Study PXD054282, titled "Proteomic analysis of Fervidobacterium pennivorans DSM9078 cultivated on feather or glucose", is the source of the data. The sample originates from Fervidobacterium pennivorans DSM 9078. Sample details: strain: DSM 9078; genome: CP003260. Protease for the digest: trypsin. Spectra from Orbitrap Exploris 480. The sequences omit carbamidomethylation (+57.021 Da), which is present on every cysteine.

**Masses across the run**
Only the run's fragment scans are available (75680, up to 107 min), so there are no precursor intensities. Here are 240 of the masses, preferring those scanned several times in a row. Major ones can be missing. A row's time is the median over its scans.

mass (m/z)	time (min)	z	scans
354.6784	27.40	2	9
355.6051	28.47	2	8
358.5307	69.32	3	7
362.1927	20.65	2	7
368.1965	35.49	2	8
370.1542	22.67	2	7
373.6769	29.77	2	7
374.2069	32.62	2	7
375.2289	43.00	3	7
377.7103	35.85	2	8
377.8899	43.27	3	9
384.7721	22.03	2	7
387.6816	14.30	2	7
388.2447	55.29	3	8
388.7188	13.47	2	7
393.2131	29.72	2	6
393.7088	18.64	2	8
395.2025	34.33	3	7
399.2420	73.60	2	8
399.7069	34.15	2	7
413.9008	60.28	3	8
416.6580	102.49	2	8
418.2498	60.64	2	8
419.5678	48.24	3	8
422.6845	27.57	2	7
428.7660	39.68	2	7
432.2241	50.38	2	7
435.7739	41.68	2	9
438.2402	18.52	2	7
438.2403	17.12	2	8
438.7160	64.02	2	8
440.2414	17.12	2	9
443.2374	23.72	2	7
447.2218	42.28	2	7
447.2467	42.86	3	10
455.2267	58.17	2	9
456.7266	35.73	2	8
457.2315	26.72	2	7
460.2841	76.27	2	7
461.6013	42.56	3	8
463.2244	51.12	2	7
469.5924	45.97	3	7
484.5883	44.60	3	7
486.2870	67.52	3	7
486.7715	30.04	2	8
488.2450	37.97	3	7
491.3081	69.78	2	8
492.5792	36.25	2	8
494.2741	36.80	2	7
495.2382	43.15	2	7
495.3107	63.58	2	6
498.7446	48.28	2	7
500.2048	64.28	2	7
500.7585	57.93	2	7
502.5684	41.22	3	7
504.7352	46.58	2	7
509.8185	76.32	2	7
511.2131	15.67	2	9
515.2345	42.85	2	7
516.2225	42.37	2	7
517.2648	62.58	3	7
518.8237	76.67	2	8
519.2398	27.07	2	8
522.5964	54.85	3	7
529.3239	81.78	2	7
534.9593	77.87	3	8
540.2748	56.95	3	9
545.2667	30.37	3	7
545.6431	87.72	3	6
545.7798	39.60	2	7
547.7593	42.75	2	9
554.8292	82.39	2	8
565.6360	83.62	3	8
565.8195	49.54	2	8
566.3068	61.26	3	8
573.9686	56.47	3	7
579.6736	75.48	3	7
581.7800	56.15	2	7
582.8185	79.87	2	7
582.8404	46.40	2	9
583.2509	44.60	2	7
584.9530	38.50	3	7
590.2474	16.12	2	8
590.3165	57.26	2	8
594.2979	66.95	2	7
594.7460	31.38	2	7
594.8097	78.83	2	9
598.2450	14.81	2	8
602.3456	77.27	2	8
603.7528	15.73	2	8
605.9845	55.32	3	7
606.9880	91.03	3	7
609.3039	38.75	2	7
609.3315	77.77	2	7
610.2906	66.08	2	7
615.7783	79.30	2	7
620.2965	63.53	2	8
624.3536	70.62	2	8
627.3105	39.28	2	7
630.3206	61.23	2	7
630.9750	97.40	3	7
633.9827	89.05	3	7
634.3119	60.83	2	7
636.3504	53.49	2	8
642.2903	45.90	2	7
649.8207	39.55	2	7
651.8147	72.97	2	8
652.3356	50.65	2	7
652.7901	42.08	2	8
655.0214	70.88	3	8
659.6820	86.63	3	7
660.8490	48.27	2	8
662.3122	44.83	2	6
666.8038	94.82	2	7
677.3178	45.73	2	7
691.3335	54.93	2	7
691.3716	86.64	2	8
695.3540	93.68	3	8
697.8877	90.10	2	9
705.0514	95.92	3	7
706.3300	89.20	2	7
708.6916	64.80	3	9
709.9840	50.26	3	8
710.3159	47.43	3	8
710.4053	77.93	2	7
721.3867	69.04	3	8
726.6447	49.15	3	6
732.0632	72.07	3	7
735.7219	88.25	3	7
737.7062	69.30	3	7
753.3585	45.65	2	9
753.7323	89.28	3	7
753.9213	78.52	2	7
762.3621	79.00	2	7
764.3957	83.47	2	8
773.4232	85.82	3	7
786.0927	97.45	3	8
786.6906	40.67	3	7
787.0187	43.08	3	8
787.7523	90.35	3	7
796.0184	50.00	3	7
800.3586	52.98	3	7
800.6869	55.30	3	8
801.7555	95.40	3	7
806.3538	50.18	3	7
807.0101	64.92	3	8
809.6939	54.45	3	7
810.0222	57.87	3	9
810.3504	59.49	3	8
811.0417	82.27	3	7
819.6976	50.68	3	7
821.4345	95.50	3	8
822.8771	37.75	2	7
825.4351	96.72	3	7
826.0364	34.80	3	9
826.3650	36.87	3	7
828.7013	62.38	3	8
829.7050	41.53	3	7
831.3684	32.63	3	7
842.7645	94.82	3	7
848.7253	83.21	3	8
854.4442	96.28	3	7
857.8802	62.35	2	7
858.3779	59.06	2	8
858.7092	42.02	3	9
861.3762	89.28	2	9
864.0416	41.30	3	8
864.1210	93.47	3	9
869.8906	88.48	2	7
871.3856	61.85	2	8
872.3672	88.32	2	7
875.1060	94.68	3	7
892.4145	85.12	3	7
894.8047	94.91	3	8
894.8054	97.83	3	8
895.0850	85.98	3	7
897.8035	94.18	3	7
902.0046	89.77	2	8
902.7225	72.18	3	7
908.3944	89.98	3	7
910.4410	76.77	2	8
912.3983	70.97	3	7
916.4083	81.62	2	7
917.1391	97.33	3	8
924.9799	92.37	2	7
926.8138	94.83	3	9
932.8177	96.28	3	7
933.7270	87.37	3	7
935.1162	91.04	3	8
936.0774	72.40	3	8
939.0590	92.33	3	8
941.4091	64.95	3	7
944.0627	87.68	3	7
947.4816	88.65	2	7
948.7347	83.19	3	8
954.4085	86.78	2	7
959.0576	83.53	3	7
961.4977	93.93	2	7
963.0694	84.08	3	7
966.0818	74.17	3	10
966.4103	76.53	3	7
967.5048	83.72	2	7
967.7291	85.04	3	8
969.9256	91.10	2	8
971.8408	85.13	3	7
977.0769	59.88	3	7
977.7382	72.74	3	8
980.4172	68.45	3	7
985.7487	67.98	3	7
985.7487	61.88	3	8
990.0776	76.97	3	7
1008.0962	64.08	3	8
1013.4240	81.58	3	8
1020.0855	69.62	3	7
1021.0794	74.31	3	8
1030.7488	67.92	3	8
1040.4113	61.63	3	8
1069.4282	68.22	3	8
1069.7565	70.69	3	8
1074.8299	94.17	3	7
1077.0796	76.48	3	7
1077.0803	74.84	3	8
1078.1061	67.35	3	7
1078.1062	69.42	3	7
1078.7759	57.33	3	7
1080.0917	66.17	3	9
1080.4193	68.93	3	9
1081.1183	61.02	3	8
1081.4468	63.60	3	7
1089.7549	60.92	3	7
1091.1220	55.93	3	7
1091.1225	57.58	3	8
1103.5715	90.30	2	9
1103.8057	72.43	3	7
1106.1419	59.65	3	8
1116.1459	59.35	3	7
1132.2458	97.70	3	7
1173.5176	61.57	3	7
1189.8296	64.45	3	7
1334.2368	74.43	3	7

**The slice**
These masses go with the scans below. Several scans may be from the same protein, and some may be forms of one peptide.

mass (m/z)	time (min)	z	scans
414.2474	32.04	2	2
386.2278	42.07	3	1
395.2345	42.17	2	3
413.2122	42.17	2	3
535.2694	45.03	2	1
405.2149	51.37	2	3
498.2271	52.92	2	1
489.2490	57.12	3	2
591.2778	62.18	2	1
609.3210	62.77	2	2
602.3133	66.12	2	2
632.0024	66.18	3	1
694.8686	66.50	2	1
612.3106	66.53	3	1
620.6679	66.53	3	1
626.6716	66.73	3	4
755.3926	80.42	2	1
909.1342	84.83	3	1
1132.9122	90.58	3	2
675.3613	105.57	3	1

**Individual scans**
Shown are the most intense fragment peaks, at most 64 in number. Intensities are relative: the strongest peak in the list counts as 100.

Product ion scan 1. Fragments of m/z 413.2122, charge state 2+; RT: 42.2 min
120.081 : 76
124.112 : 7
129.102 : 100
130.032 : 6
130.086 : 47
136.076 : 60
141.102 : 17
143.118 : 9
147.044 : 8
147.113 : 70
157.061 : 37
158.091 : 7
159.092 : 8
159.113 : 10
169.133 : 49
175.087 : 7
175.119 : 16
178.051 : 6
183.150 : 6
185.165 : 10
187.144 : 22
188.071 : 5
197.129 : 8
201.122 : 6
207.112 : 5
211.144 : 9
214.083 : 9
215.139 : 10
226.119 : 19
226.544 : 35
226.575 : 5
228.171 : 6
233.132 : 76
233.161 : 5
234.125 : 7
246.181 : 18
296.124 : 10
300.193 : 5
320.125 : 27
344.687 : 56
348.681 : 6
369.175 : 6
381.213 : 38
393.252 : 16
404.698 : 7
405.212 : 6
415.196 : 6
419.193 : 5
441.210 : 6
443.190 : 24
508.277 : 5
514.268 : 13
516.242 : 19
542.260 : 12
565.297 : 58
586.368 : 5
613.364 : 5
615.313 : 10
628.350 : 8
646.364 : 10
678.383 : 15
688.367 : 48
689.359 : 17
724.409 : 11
Peak identities: y1 at 147.11; y2 at 246.18; y3 at 393.25; y4 at 508.28; y5 at 565.30; y6 at 678.38; y1-H2O at 129.10; y1-NH3 at 130.09; y2-H2O at 228.17; b2-CH4SO at 197.13; b4-CH4SO at 369.18; b5-CH4SO at 516.24; b6-CH4SO at 615.31; a2 at 233.13; p-CH4SO^2 at 381.21; p-NH3^2 at 404.70; internal GDF at 320.13; internal GDFV at 419.19; F immonium at 120.08
Matches:
1) M(+15.99)IGDFVK | confident, 99%
Protein: Desulfoferrodoxin ferrous iron-binding domain protein (Ferpe_0521, H9UAW6)

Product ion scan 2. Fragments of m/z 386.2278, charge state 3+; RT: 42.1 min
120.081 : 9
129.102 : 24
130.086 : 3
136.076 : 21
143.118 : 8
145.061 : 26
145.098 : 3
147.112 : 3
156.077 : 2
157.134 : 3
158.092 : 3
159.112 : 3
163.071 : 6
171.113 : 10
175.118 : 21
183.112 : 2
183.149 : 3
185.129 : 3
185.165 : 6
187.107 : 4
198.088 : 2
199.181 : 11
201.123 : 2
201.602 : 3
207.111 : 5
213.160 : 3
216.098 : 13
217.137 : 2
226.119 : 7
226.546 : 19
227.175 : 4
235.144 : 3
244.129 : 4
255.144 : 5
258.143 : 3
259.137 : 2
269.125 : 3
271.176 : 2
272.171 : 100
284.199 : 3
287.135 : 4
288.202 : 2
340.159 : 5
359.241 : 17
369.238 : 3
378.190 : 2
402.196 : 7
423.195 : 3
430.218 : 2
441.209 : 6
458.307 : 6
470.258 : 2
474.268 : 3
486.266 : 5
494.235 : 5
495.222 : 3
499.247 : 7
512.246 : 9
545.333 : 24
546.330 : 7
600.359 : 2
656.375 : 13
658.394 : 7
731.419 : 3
Peak identities: y1 at 175.12; y2 at 288.20; y3 at 359.24; y4 at 458.31; y5 at 545.33; b4 at 402.20; b4^2 at 201.60; b5 at 499.25; y1-NH3 at 158.09; y2-NH3 at 271.18; y7-H2O^2 at 369.24; y9-H2O^2 at 470.26; b2-NH3 at 183.11
Matches:
1) AKSDPLSVALR | confident, 99%
Protein: Regulatory protein RecX (Ferpe_1648, H9UDW3)

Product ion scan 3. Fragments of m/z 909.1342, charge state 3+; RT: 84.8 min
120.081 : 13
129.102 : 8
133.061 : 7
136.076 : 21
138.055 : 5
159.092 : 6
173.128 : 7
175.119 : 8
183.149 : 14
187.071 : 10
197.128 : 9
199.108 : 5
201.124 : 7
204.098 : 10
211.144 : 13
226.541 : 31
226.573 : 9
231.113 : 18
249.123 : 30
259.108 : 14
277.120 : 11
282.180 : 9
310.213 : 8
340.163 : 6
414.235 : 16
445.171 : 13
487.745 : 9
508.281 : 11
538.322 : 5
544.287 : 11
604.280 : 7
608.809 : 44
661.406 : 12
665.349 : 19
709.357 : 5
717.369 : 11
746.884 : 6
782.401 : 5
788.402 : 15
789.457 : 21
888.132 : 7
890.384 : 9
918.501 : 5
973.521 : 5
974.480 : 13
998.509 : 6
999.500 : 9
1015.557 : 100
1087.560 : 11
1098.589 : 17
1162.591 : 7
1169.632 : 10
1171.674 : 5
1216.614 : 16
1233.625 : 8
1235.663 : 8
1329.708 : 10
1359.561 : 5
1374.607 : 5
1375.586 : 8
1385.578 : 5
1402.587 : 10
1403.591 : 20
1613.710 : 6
Peak identities: y1 at 175.12; y5 at 661.41; y7 at 789.46; y8 at 918.50; y9 at 1015.56; y9^2 at 508.28; y10 at 1162.59; y11 at 1233.63; b2 at 201.12; b5 at 604.28; b6 at 717.37; b7 at 788.40; b8 at 974.48; b8^2 at 487.75; b9 at 1087.56; b9^2 at 544.29; b10 at 1216.61; b10^2 at 608.81; b11 at 1329.71; b11^2 at 665.35; b12^2 at 746.88; b13^2 at 782.40; y10-CH4SO at 1098.59; y11-CH4SO at 1169.63; a2 at 173.13; internal EG at 187.07; Y immonium at 136.08; W immonium at 159.09
Matches:
1) TVEHHIAWIELYAM(+15.99)PEGAPYILR | confident, 99%
Protein: Desulfoferrodoxin ferrous iron-binding domain protein (Ferpe_0521, H9UAW6)

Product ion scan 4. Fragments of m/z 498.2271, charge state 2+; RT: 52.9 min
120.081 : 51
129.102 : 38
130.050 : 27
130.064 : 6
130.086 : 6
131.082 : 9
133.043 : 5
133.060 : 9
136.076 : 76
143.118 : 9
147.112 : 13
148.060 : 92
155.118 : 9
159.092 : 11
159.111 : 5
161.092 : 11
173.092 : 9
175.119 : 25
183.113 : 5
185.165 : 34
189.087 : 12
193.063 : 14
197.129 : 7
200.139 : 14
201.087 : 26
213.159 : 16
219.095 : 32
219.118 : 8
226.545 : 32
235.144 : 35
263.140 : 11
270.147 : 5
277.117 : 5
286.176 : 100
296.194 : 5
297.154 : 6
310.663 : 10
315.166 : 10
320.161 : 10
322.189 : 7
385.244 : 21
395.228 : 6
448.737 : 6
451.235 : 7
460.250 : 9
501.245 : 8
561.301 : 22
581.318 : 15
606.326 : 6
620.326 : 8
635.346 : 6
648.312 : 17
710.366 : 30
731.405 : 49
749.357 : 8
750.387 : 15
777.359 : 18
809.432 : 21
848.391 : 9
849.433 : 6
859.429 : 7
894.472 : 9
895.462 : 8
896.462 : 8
Peak identities: y1 at 148.06; y2 at 219.10; b3 at 315.17; b4 at 501.25; b5 at 648.31; b6 at 777.36; b7 at 848.39; y1-H2O at 130.05; y2-H2O at 201.09; b3-H2O at 297.15; a6 at 749.36; F immonium at 120.08; W immonium at 159.09
Matches:
1) KGEWFEAE | confident, 98%
Protein: Desulfoferrodoxin ferrous iron-binding domain protein (Ferpe_0521, H9UAW6)

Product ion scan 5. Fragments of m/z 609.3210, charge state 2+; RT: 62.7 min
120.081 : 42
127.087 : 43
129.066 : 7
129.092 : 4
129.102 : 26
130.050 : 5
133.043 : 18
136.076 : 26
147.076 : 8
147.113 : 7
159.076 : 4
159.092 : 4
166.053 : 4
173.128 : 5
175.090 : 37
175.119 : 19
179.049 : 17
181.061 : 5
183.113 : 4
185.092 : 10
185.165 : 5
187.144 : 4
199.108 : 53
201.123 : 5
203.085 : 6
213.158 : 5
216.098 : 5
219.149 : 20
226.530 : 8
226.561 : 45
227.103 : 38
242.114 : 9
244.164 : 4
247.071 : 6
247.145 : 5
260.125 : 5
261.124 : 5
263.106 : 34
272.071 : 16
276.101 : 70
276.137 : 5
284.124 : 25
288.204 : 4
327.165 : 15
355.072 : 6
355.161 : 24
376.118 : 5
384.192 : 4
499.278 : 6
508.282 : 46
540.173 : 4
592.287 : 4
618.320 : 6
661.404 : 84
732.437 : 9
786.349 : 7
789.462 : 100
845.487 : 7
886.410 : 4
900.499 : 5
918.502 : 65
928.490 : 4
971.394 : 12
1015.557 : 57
Compared with scan 3, the neutral mass is about 1507.75 Da lighter. The peaks in common include scan 3's y1, y5, y7, y8, y9 and y9^2.
Peak identities: y1 at 175.12; y2 at 288.20; y5 at 661.40; y6 at 732.44; y7 at 789.46; y8 at 918.50; y9 at 1015.56; y9^2 at 508.28; b2 at 203.09; y8-H2O at 900.50; y9-H2O^2 at 499.28; a2 at 175.09; internal GA at 129.07; internal PE-CO at 199.11; internal PE at 227.10; internal PY at 261.12; internal PEG at 284.12; internal PEGA at 355.16; Y immonium at 136.08
Matches:
1) AMPEGAPYILR | confident, 99%
Protein: Desulfoferrodoxin ferrous iron-binding domain protein (Ferpe_0521, H9UAW6)

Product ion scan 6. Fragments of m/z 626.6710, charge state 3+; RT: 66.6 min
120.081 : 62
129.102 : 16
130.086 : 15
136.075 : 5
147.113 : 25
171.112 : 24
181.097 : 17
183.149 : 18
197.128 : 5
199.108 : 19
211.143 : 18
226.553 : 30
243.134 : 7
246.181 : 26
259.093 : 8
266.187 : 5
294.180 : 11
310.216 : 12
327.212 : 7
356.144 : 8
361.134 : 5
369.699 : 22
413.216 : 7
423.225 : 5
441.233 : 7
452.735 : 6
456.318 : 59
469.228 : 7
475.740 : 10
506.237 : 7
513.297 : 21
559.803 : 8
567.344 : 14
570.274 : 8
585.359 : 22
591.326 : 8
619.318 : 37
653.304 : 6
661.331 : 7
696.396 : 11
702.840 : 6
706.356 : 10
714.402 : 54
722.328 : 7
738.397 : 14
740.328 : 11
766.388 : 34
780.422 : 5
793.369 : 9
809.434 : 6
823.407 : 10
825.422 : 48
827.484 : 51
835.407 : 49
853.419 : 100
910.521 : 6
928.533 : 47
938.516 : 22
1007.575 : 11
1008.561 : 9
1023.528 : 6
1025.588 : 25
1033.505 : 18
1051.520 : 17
Peak identities: y1 at 147.11; y2 at 246.18; y4 at 456.32; y5 at 585.36; y6 at 714.40; y7 at 827.48; y8 at 928.53; y9 at 1025.59; y9^2 at 513.30; b2 at 171.11; b3 at 327.21; b5 at 619.32; b6 at 766.39; b7 at 853.42; b8^2 at 475.74; b9 at 1051.52; y1-H2O at 129.10; y1-NH3 at 130.09; y5-H2O at 567.34; y6-H2O at 696.40; y8-H2O at 910.52; y9-H2O at 1007.58; y9-NH3 at 1008.56; b7-H2O at 835.41; b9-H2O at 1033.51; b12-H2O^2 at 702.84; a5 at 591.33; a6 at 738.40; a7 at 825.42; a9 at 1023.53; internal PT-H2O at 181.10; internal PI-CO at 183.15; internal PT at 199.11; internal PI at 211.14; internal LE at 243.13; internal EE at 259.09; internal EEP at 356.14; internal PTLE at 441.23; internal LEEP at 469.23; internal GRYE at 506.24; internal PTLEE at 570.27; F immonium at 120.08; Y immonium at 136.08
Matches:
1) IGRYEFSPTLEEPIVK | confident, 99%
Protein: Desulfoferrodoxin ferrous iron-binding domain protein (Ferpe_0521, H9UAW6)

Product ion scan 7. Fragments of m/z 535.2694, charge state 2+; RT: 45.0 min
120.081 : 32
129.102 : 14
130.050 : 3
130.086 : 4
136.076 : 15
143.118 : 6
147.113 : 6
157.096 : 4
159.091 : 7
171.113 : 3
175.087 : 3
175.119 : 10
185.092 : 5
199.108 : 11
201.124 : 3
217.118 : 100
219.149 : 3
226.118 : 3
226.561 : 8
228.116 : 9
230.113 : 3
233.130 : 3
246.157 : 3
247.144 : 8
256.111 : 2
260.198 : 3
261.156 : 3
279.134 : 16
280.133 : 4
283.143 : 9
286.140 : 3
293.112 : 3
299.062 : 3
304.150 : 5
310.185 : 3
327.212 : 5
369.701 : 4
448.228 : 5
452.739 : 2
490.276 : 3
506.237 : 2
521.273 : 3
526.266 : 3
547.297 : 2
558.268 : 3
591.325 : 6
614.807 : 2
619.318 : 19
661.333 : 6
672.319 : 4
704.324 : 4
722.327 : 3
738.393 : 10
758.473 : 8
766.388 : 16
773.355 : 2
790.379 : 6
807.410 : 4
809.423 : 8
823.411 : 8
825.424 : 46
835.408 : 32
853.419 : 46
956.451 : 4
Against scan 6, the neutral mass is about 808.47 Da lighter. The peaks in common include scan 6's b2, b3, b5, b6 and b7. Shifted by that mass: that scan's y9 to 217.12 (y2 here).
Peak identities: y2 at 217.12; y3 at 304.15; y8 at 956.45; b2 at 171.11; b3 at 327.21; b4 at 490.28; b5 at 619.32; b6 at 766.39; b7 at 853.42; y2-H2O at 199.11; y3-H2O at 286.14; b3-NH3 at 310.19; b7-H2O at 835.41; a2 at 143.12; a5 at 591.33; a6 at 738.39; a7 at 825.42; p-H2O^2 at 526.27; internal SP-CO at 157.10; internal SP at 185.09; internal YE at 293.11; internal GRYE at 506.24; F immonium at 120.08; Y immonium at 136.08
Matches:
1) IGRYEFSPT | confident, 99%
Protein: Desulfoferrodoxin ferrous iron-binding domain protein (Ferpe_0521, H9UAW6)

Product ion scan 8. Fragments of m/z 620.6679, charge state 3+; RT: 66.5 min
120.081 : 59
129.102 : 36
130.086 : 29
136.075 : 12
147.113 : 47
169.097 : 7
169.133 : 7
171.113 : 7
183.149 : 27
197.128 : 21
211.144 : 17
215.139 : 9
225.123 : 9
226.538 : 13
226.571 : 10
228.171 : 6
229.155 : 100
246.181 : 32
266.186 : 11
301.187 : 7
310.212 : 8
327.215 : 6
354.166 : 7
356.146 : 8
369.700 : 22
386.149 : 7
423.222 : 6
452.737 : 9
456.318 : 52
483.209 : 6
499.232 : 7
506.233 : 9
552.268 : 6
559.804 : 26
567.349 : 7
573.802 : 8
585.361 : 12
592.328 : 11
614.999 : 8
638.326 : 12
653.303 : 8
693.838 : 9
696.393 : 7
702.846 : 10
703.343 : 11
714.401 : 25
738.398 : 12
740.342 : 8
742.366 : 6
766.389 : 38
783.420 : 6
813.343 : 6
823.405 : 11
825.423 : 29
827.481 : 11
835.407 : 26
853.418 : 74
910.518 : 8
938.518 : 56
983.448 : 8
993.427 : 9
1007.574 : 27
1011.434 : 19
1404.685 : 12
Against scan 6, this peptide measures about 18.01 Da lighter. Recurring here: that scan's b6, b7, y1, y2, y4, y5, y6 and y7. Shifted by that mass: that scan's y8 to 910.52, y9 to 1007.57.
Peak identities: y1 at 147.11; y2 at 246.18; y4 at 456.32; y5 at 585.36; y6 at 714.40; y7 at 827.48; y8 at 910.52; y9 at 1007.57; b2 at 171.11; b3 at 327.22; b6 at 766.39; b7 at 853.42; b10^2 at 573.80; b11^2 at 638.33; b12 at 1404.69; b12^2 at 702.85; y1-H2O at 129.10; y1-NH3 at 130.09; y2-H2O at 228.17; y2-NH3 at 229.16; y5-H2O at 567.35; y6-H2O at 696.39; b7-H2O at 835.41; b12-H2O^2 at 693.84; b13-H2O^2 at 742.37; a6 at 738.40; a7 at 825.42; p-NH3^3 at 615.00; internal T(-18.01)L-CO at 169.13; internal PI-CO at 183.15; internal T(-18.01)L at 197.13; internal PI at 211.14; internal PIV at 310.21; internal EEP at 356.15; internal PT(-18.01)LE at 423.22; internal GRYE at 506.23; internal PT(-18.01)LEE at 552.27; F immonium at 120.08; Y immonium at 136.08; b12^2 13C at 703.34
Matches:
1) IGRYEFSPT(-18.01)LEEPIVK | probable, 90%
Protein: Desulfoferrodoxin ferrous iron-binding domain protein (Ferpe_0521, H9UAW6)

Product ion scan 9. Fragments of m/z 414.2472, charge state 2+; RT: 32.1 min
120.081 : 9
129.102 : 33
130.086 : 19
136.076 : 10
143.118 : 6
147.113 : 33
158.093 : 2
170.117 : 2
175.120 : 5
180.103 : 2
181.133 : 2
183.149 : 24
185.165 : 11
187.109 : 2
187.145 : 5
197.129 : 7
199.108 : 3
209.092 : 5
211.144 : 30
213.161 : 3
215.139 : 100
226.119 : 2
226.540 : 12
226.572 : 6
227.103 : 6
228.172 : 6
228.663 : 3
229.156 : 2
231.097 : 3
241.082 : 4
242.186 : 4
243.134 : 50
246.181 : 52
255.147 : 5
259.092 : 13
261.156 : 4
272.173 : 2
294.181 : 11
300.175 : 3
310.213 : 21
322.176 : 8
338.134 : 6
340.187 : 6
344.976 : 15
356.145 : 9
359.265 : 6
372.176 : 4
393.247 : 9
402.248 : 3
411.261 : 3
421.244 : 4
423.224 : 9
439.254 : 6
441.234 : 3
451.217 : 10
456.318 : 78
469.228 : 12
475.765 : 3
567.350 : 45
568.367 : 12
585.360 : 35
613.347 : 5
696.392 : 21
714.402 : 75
Relative to scan 6, this peptide measures about 1050.51 Da lighter. Recurring here: scan 6's y1, y2, y4, y5 and y6.
Peak identities: y1 at 147.11; y2 at 246.18; y3 at 359.27; y4 at 456.32; y4^2 at 228.66; y5 at 585.36; y6 at 714.40; b2 at 243.13; b3 at 372.18; b4 at 469.23; y1-H2O at 129.10; y1-NH3 at 130.09; y2-H2O at 228.17; y2-NH3 at 229.16; y5-H2O at 567.35; y6-H2O at 696.39; b4-H2O at 451.22; a2 at 215.14; a4 at 441.23; internal PI-CO at 183.15; internal IV-CO at 185.17; internal EP-CO at 199.11; internal EP-H2O at 209.09; internal PI at 211.14; internal IV at 213.16; internal EP at 227.10; internal EE-CO at 231.10; internal EE-H2O at 241.08; internal EE at 259.09; internal PIV at 310.21; internal EPI-H2O at 322.18; internal EEP-H2O at 338.13; internal EPI at 340.19; internal EEP at 356.15; internal EPIV at 439.25
Matches:
1) LEEPIVK | confident, 99%
Protein: Desulfoferrodoxin ferrous iron-binding domain protein (Ferpe_0521, H9UAW6)

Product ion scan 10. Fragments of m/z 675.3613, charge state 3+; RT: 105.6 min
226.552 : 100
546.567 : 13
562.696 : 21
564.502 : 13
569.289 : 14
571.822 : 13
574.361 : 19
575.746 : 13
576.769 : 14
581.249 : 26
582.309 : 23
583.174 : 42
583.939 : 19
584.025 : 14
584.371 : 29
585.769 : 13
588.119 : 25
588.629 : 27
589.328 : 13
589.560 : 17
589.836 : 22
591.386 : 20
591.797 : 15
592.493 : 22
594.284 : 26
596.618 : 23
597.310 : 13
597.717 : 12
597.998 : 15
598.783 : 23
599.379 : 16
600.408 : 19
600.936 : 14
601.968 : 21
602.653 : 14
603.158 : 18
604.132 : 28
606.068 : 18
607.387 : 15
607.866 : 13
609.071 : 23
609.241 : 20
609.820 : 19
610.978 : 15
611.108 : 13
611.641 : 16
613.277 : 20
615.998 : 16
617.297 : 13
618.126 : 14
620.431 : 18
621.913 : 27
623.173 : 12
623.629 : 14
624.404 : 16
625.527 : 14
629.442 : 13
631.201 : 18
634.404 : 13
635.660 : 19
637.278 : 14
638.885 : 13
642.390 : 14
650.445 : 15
Peak identities: -
Matches: unknown

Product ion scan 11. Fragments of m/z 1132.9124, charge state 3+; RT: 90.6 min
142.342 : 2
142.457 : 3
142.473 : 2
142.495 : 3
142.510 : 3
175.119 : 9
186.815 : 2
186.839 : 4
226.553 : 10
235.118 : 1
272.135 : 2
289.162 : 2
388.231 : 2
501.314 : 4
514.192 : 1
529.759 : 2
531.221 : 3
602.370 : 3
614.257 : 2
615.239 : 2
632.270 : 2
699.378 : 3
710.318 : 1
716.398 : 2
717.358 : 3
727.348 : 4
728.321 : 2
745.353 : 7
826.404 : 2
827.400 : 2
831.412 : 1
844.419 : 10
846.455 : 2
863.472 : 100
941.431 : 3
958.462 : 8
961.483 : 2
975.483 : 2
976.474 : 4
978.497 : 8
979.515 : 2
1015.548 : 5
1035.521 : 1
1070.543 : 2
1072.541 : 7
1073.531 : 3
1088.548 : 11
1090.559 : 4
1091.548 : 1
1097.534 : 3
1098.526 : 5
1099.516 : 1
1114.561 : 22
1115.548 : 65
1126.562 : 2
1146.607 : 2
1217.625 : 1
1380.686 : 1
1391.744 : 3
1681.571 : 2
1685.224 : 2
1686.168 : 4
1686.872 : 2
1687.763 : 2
Peak identities: y1 at 175.12; y9 at 1015.55; y10 at 1146.61; y11 at 1217.63; y12 at 1380.69; y16^2 at 961.48; b14^2 at 831.41; b18^2 at 1090.56
Matches:
1) EIPHPNTVEHHIAWIELYAMPEGAPYILR | probable, 90%
Protein: Desulfoferrodoxin ferrous iron-binding domain protein (Ferpe_0521, H9UAW6)

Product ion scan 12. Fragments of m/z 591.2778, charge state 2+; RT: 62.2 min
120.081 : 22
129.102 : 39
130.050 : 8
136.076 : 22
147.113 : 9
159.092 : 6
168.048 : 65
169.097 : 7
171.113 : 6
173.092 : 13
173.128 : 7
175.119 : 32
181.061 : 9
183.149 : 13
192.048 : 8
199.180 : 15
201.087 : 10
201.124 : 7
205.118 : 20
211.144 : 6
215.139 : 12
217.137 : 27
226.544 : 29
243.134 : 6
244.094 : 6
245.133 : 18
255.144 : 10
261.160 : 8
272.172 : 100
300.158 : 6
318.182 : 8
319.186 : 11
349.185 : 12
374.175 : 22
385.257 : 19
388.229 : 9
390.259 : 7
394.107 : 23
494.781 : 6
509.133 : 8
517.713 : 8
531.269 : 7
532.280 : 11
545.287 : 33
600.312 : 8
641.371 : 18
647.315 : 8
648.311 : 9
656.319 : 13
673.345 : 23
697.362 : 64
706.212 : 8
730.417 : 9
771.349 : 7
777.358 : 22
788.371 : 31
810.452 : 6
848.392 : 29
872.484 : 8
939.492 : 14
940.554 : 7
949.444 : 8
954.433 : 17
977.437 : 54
Against scan 4, the neutral mass is about 186.10 Da heavier. The peaks in common include scan 4's b5, b6 and b7.
Peak identities: y2 at 205.12; b5 at 648.31; b6 at 777.36; b7 at 848.39; b8 at 977.44; b2-NH3 at 169.10; a8 at 949.44; F immonium at 120.08; W immonium at 159.09
Matches:
1) KGEWFEAEVS | likely, 75%
2) another sequence or form | unlikely, 25%
Protein: Desulfoferrodoxin ferrous iron-binding domain protein (Ferpe_0521, H9UAW6), if the peptide is right

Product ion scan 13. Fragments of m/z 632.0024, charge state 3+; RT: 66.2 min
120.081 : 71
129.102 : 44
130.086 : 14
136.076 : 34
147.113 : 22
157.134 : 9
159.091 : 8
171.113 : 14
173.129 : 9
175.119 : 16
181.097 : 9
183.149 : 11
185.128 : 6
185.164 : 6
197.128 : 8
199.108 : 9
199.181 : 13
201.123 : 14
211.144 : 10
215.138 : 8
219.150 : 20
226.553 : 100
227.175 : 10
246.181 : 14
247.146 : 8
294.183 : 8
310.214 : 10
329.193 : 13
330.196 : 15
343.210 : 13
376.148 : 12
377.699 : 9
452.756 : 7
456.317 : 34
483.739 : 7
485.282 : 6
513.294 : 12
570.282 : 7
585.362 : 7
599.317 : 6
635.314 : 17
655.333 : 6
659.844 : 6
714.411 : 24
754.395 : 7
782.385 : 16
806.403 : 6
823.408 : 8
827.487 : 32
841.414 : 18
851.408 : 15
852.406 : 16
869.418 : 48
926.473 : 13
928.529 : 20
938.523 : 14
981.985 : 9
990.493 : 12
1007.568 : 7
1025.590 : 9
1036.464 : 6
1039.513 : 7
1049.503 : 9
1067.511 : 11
Peak identities: -
Matches: no confident match

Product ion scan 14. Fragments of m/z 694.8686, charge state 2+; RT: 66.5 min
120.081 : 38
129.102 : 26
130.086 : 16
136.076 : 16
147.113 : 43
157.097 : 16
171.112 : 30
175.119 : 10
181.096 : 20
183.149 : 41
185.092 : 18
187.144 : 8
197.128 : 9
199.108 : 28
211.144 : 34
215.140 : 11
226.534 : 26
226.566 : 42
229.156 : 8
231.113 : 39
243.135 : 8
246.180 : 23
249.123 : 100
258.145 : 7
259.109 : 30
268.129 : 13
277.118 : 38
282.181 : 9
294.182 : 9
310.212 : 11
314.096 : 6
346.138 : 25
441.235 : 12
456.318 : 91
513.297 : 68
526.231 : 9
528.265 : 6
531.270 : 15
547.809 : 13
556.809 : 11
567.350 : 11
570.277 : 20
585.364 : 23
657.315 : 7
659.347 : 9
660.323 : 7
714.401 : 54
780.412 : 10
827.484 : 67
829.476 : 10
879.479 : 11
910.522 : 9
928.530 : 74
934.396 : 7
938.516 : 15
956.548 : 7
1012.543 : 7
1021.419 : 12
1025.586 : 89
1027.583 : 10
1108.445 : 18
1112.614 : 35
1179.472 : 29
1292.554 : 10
Relative to scan 6, the neutral mass is about 489.27 Da lighter. Recurring here: that scan's y2, y4, y5, y6, y7, y8, y9 and y9^2. Moved by the same mass: that scan's b6 to 277.12 (b2 here).
Peak identities: y1 at 147.11; y2 at 246.18; y4 at 456.32; y5 at 585.36; y6 at 714.40; y7 at 827.48; y8 at 928.53; y9 at 1025.59; y9^2 at 513.30; y10 at 1112.61; y10^2 at 556.81; b2 at 277.12; y1-H2O at 129.10; y1-NH3 at 130.09; y2-NH3 at 229.16; y5-H2O at 567.35; y8-H2O at 910.52; y10-H2O^2 at 547.81; b2-H2O at 259.11; b3-H2O at 346.14; b6-H2O at 657.32; a2 at 249.12; internal SP-CO at 157.10; internal PT-CO at 171.11; internal PT-H2O at 181.10; internal PI-CO at 183.15; internal SP at 185.09; internal TL-CO at 187.14; internal TL-H2O at 197.13; internal PT at 199.11; internal PI at 211.14; internal TL at 215.14; internal LE at 243.14; internal PIV at 310.21; internal PTLE at 441.24; internal PTLEE at 570.28; F immonium at 120.08
Matches:
1) EFSPTLEEPIVK | confident, 99%
Protein: Desulfoferrodoxin ferrous iron-binding domain protein (Ferpe_0521, H9UAW6)

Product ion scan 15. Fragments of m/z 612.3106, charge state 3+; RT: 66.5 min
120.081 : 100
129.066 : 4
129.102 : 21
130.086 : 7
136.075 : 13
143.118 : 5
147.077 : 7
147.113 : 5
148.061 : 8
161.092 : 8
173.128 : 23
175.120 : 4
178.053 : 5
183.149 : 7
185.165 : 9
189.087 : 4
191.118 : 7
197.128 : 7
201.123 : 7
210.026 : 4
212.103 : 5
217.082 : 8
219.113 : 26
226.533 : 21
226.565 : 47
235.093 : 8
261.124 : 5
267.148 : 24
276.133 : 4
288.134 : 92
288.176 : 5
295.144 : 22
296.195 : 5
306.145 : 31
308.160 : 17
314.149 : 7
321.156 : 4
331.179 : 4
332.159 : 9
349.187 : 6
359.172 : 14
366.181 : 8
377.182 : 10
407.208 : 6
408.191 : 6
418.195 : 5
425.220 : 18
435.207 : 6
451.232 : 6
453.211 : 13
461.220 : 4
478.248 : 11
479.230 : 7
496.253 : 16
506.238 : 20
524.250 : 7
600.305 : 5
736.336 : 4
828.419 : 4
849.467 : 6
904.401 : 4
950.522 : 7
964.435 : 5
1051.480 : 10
Peak identities: y1 at 175.12; y7 at 904.40; y8 at 1051.48; b2 at 201.12; b3-H2O at 296.20; a2 at 173.13; F immonium at 120.08
Matches:
1) TVIDNLKFVEENEER | probable, 90%
Protein: ABC-type nitrate/sulfonate/bicarbonate transport system, ATPase component (Ferpe_0284, H9UA82)

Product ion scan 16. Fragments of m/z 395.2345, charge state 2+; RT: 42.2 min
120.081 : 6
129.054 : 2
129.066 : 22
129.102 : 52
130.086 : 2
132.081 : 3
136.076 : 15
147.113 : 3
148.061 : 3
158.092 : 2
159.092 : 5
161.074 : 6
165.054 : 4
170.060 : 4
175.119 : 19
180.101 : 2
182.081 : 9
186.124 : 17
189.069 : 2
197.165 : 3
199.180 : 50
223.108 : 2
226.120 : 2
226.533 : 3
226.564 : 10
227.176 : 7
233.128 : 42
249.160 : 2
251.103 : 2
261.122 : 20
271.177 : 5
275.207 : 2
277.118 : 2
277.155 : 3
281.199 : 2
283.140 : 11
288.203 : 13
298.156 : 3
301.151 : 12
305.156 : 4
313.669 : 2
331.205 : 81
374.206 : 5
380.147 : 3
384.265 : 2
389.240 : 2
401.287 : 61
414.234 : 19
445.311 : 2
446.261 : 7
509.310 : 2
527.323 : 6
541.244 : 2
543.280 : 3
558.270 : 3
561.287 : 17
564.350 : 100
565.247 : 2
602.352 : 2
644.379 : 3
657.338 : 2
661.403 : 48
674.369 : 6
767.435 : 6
Against scan 5, the neutral mass is about 428.17 Da lighter. The peaks in common include that scan's y1, y2 and y5.
Peak identities: y1 at 175.12; y2 at 288.20; y3 at 401.29; y4 at 564.35; y5 at 661.40; y5^2 at 331.21; b2 at 129.07; b3 at 226.12; y1-NH3 at 158.09; y2-NH3 at 271.18; y3-NH3 at 384.27; y5-NH3 at 644.38; internal IL-CO at 199.18; internal IL at 227.18; internal PY-CO at 233.13; internal YI-CO at 249.16; internal PY at 261.12; internal YI at 277.16; internal PYI at 374.21; Y immonium at 136.08
Matches:
1) GAPYILR | confident, 98%
Protein: Desulfoferrodoxin ferrous iron-binding domain protein (Ferpe_0521, H9UAW6)

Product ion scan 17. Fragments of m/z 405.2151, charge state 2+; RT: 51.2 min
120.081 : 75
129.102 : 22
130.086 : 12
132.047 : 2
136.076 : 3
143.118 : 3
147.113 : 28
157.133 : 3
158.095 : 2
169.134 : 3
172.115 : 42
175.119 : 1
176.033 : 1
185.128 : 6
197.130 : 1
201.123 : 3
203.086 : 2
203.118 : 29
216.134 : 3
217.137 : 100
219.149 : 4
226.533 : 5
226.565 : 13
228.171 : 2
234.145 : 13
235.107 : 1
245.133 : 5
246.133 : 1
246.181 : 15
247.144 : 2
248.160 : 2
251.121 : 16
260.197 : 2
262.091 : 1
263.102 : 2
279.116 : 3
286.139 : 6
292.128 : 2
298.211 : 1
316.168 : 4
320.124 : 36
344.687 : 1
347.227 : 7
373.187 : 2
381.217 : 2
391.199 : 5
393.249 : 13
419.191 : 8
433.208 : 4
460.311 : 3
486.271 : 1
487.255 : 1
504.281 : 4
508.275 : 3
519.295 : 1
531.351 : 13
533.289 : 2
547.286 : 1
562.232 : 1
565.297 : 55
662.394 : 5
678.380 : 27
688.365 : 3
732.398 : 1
Relative to scan 1, this peptide measures about 15.99 Da lighter. Recurring here: that scan's y1, y2, y3, y4, y5 and y6.
Peak identities: y1 at 147.11; y2 at 246.18; y3 at 393.25; y4 at 508.28; y5 at 565.30; y6 at 678.38; b2 at 245.13; y1-H2O at 129.10; y1-NH3 at 130.09; y2-H2O at 228.17; y5-H2O at 547.29; a2 at 217.14; internal FV-CO at 219.15; internal DF-CO at 235.11; internal FV at 247.14; internal DF at 263.10; internal IGD at 286.14; internal GDF at 320.12; internal GDFV at 419.19; internal IGDF at 433.21; F immonium at 120.08
Matches:
1) MIGDFVK | confident, 99%
Protein: Desulfoferrodoxin ferrous iron-binding domain protein (Ferpe_0521, H9UAW6)
Likely interfering peptide: FMAIISK (2+, m/z 405.23): y2 at 234.15; b2 at 279.12; y3 at 347.23; y4 at 460.31; y5 at 531.35; y6 at 662.39

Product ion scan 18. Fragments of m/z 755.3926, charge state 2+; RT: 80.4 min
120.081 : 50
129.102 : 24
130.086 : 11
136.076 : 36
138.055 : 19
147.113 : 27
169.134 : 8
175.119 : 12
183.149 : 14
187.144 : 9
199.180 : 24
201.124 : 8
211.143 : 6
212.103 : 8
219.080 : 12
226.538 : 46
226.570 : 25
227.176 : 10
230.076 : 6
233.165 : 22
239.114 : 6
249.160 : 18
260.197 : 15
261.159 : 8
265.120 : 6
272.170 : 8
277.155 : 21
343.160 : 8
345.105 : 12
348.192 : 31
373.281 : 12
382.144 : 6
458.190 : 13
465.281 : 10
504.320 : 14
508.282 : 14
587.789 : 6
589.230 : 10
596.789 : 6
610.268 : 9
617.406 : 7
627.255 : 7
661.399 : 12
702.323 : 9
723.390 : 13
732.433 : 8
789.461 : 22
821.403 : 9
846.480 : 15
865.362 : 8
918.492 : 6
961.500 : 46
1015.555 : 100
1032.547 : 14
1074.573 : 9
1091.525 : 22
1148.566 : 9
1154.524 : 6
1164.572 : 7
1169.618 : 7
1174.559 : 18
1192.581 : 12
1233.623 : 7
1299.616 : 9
Against scan 3, this peptide measures about 1215.61 Da lighter. The peaks in common include that scan's y1, y5, y7, y8, y9, y9^2 and y11.
Peak identities: y1 at 175.12; y5 at 661.40; y6 at 732.43; y7 at 789.46; y8 at 918.49; y9 at 1015.56; y9^2 at 508.28; y11 at 1233.62; b2 at 277.16; b3 at 348.19; a2 at 249.16; p-CH4SO^2 at 723.39; internal YAM(+15.99) at 382.14; Y immonium at 136.08
Matches:
1) LYAM(+15.99)PEGAPYILR | confident, 99%
Protein: Desulfoferrodoxin ferrous iron-binding domain protein (Ferpe_0521, H9UAW6)

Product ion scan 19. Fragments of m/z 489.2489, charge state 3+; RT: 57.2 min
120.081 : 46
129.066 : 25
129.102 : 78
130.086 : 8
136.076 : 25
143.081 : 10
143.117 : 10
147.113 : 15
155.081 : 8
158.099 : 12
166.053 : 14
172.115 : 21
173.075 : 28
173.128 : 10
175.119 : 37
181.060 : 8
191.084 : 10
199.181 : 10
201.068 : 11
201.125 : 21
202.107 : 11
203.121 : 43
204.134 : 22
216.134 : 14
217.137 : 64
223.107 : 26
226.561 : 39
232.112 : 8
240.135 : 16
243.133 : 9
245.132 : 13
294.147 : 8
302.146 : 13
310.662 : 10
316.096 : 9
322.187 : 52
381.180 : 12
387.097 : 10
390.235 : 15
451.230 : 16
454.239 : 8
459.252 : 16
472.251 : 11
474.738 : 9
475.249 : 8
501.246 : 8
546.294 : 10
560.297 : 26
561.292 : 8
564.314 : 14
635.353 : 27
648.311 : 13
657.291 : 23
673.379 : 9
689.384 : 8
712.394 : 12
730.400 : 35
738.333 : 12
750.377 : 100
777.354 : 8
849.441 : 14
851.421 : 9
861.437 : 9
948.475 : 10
Relative to scan 4, the neutral mass is about 470.29 Da heavier. Shared peaks include that scan's b4, b5 and b6. Shifted by that mass: scan 4's y2 to 689.38 (y7 here).
Peak identities: y1 at 147.11; y2 at 204.13; y4 at 390.24; y7 at 689.38; b4 at 501.25; b5 at 648.31; b6 at 777.35; y1-H2O at 129.10; y1-NH3 at 130.09; y9-NH3 at 948.48; y9-NH3^2 at 474.74; F immonium at 120.08
Matches:
1) KGEWFEAEVSVGK | probable, 90%
Protein: Desulfoferrodoxin ferrous iron-binding domain protein (Ferpe_0521, H9UAW6)

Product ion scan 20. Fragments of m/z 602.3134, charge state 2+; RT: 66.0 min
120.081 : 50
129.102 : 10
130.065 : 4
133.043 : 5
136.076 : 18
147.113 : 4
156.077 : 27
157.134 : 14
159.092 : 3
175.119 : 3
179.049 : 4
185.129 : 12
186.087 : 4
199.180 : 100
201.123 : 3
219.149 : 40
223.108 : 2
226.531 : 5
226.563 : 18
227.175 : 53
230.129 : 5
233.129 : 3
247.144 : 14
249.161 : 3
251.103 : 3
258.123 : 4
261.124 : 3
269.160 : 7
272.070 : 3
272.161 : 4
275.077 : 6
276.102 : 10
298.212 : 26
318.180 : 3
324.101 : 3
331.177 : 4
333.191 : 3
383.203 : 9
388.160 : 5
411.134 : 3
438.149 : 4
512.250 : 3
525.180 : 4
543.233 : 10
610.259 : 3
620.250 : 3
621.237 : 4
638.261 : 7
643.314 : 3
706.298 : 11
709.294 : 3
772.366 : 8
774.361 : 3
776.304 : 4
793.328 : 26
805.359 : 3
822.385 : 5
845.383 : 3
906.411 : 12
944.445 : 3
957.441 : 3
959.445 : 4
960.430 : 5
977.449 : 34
Peak identities: y1 at 156.08; y2 at 269.16; y3 at 383.20; y4 at 543.23; y5 at 706.30; y6 at 793.33; y7 at 906.41; y8 at 977.45; b2 at 227.18; b3 at 298.21; y6-NH3 at 776.30; y6-H2O^2 at 388.16; y8-H2O at 959.45; y8-NH3 at 960.43; a2 at 199.18; internal IA-CO at 157.13; internal IA at 185.13; internal LS at 201.12; internal SY-CO at 223.11; internal SY at 251.10; internal ALS at 272.16; internal YC at 324.10; internal SYC at 411.13; C(cam) immonium at 133.04; Y immonium at 136.08
Matches:
1) LIALSYCNLH | confident, 99%
Protein: Desulfoferrodoxin ferrous iron-binding domain protein (Ferpe_0521, H9UAW6)

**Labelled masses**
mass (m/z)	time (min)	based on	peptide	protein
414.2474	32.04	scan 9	LEEPIVK	Desulfoferrodoxin ferrous iron-binding domain protein (H9UAW6)
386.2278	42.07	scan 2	AKSDPLSVALR	Regulatory protein RecX (H9UDW3)
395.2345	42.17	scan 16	GAPYILR	Desulfoferrodoxin ferrous iron-binding domain protein (H9UAW6)
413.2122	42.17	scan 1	M(+15.99)IGDFVK	Desulfoferrodoxin ferrous iron-binding domain protein (H9UAW6)
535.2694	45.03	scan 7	IGRYEFSPT	Desulfoferrodoxin ferrous iron-binding domain protein (H9UAW6)
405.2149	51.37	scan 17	MIGDFVK	Desulfoferrodoxin ferrous iron-binding domain protein (H9UAW6)
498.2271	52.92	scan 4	KGEWFEAE	Desulfoferrodoxin ferrous iron-binding domain protein (H9UAW6)
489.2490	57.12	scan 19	KGEWFEAEVSVGK	Desulfoferrodoxin ferrous iron-binding domain protein (H9UAW6)
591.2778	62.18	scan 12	KGEWFEAEVS (uncertain)	Desulfoferrodoxin ferrous iron-binding domain protein (H9UAW6), if the peptide is right
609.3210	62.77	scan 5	AMPEGAPYILR	Desulfoferrodoxin ferrous iron-binding domain protein (H9UAW6)
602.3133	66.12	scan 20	LIALSYCNLH	Desulfoferrodoxin ferrous iron-binding domain protein (H9UAW6)
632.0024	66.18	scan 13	unknown	-
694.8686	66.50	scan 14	EFSPTLEEPIVK	Desulfoferrodoxin ferrous iron-binding domain protein (H9UAW6)
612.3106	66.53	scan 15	TVIDNLKFVEENEER	ABC-type nitrate/sulfonate/bicarbonate transport system, ATPase component (H9UA82)
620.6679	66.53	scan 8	IGRYEFSPT(-18.01)LEEPIVK	Desulfoferrodoxin ferrous iron-binding domain protein (H9UAW6)
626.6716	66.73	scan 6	IGRYEFSPTLEEPIVK	Desulfoferrodoxin ferrous iron-binding domain protein (H9UAW6)
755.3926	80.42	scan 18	LYAM(+15.99)PEGAPYILR	Desulfoferrodoxin ferrous iron-binding domain protein (H9UAW6)
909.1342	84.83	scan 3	TVEHHIAWIELYAM(+15.99)PEGAPYILR	Desulfoferrodoxin ferrous iron-binding domain protein (H9UAW6)
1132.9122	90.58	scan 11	EIPHPNTVEHHIAWIELYAMPEGAPYILR	Desulfoferrodoxin ferrous iron-binding domain protein (H9UAW6)
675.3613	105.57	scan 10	unknown	-

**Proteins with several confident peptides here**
- Scans 1, 3, 4, 5, 6, 7, 8, 9, 11, 14, 16, 17, 18, 19 and 20: 13 peptides of Desulfoferrodoxin ferrous iron-binding domain protein (Ferpe_0521, H9UAW6). These scans cover residues 1-7, 28-85 and 96-105 of its 118 residues. Scan 12 may belong here too.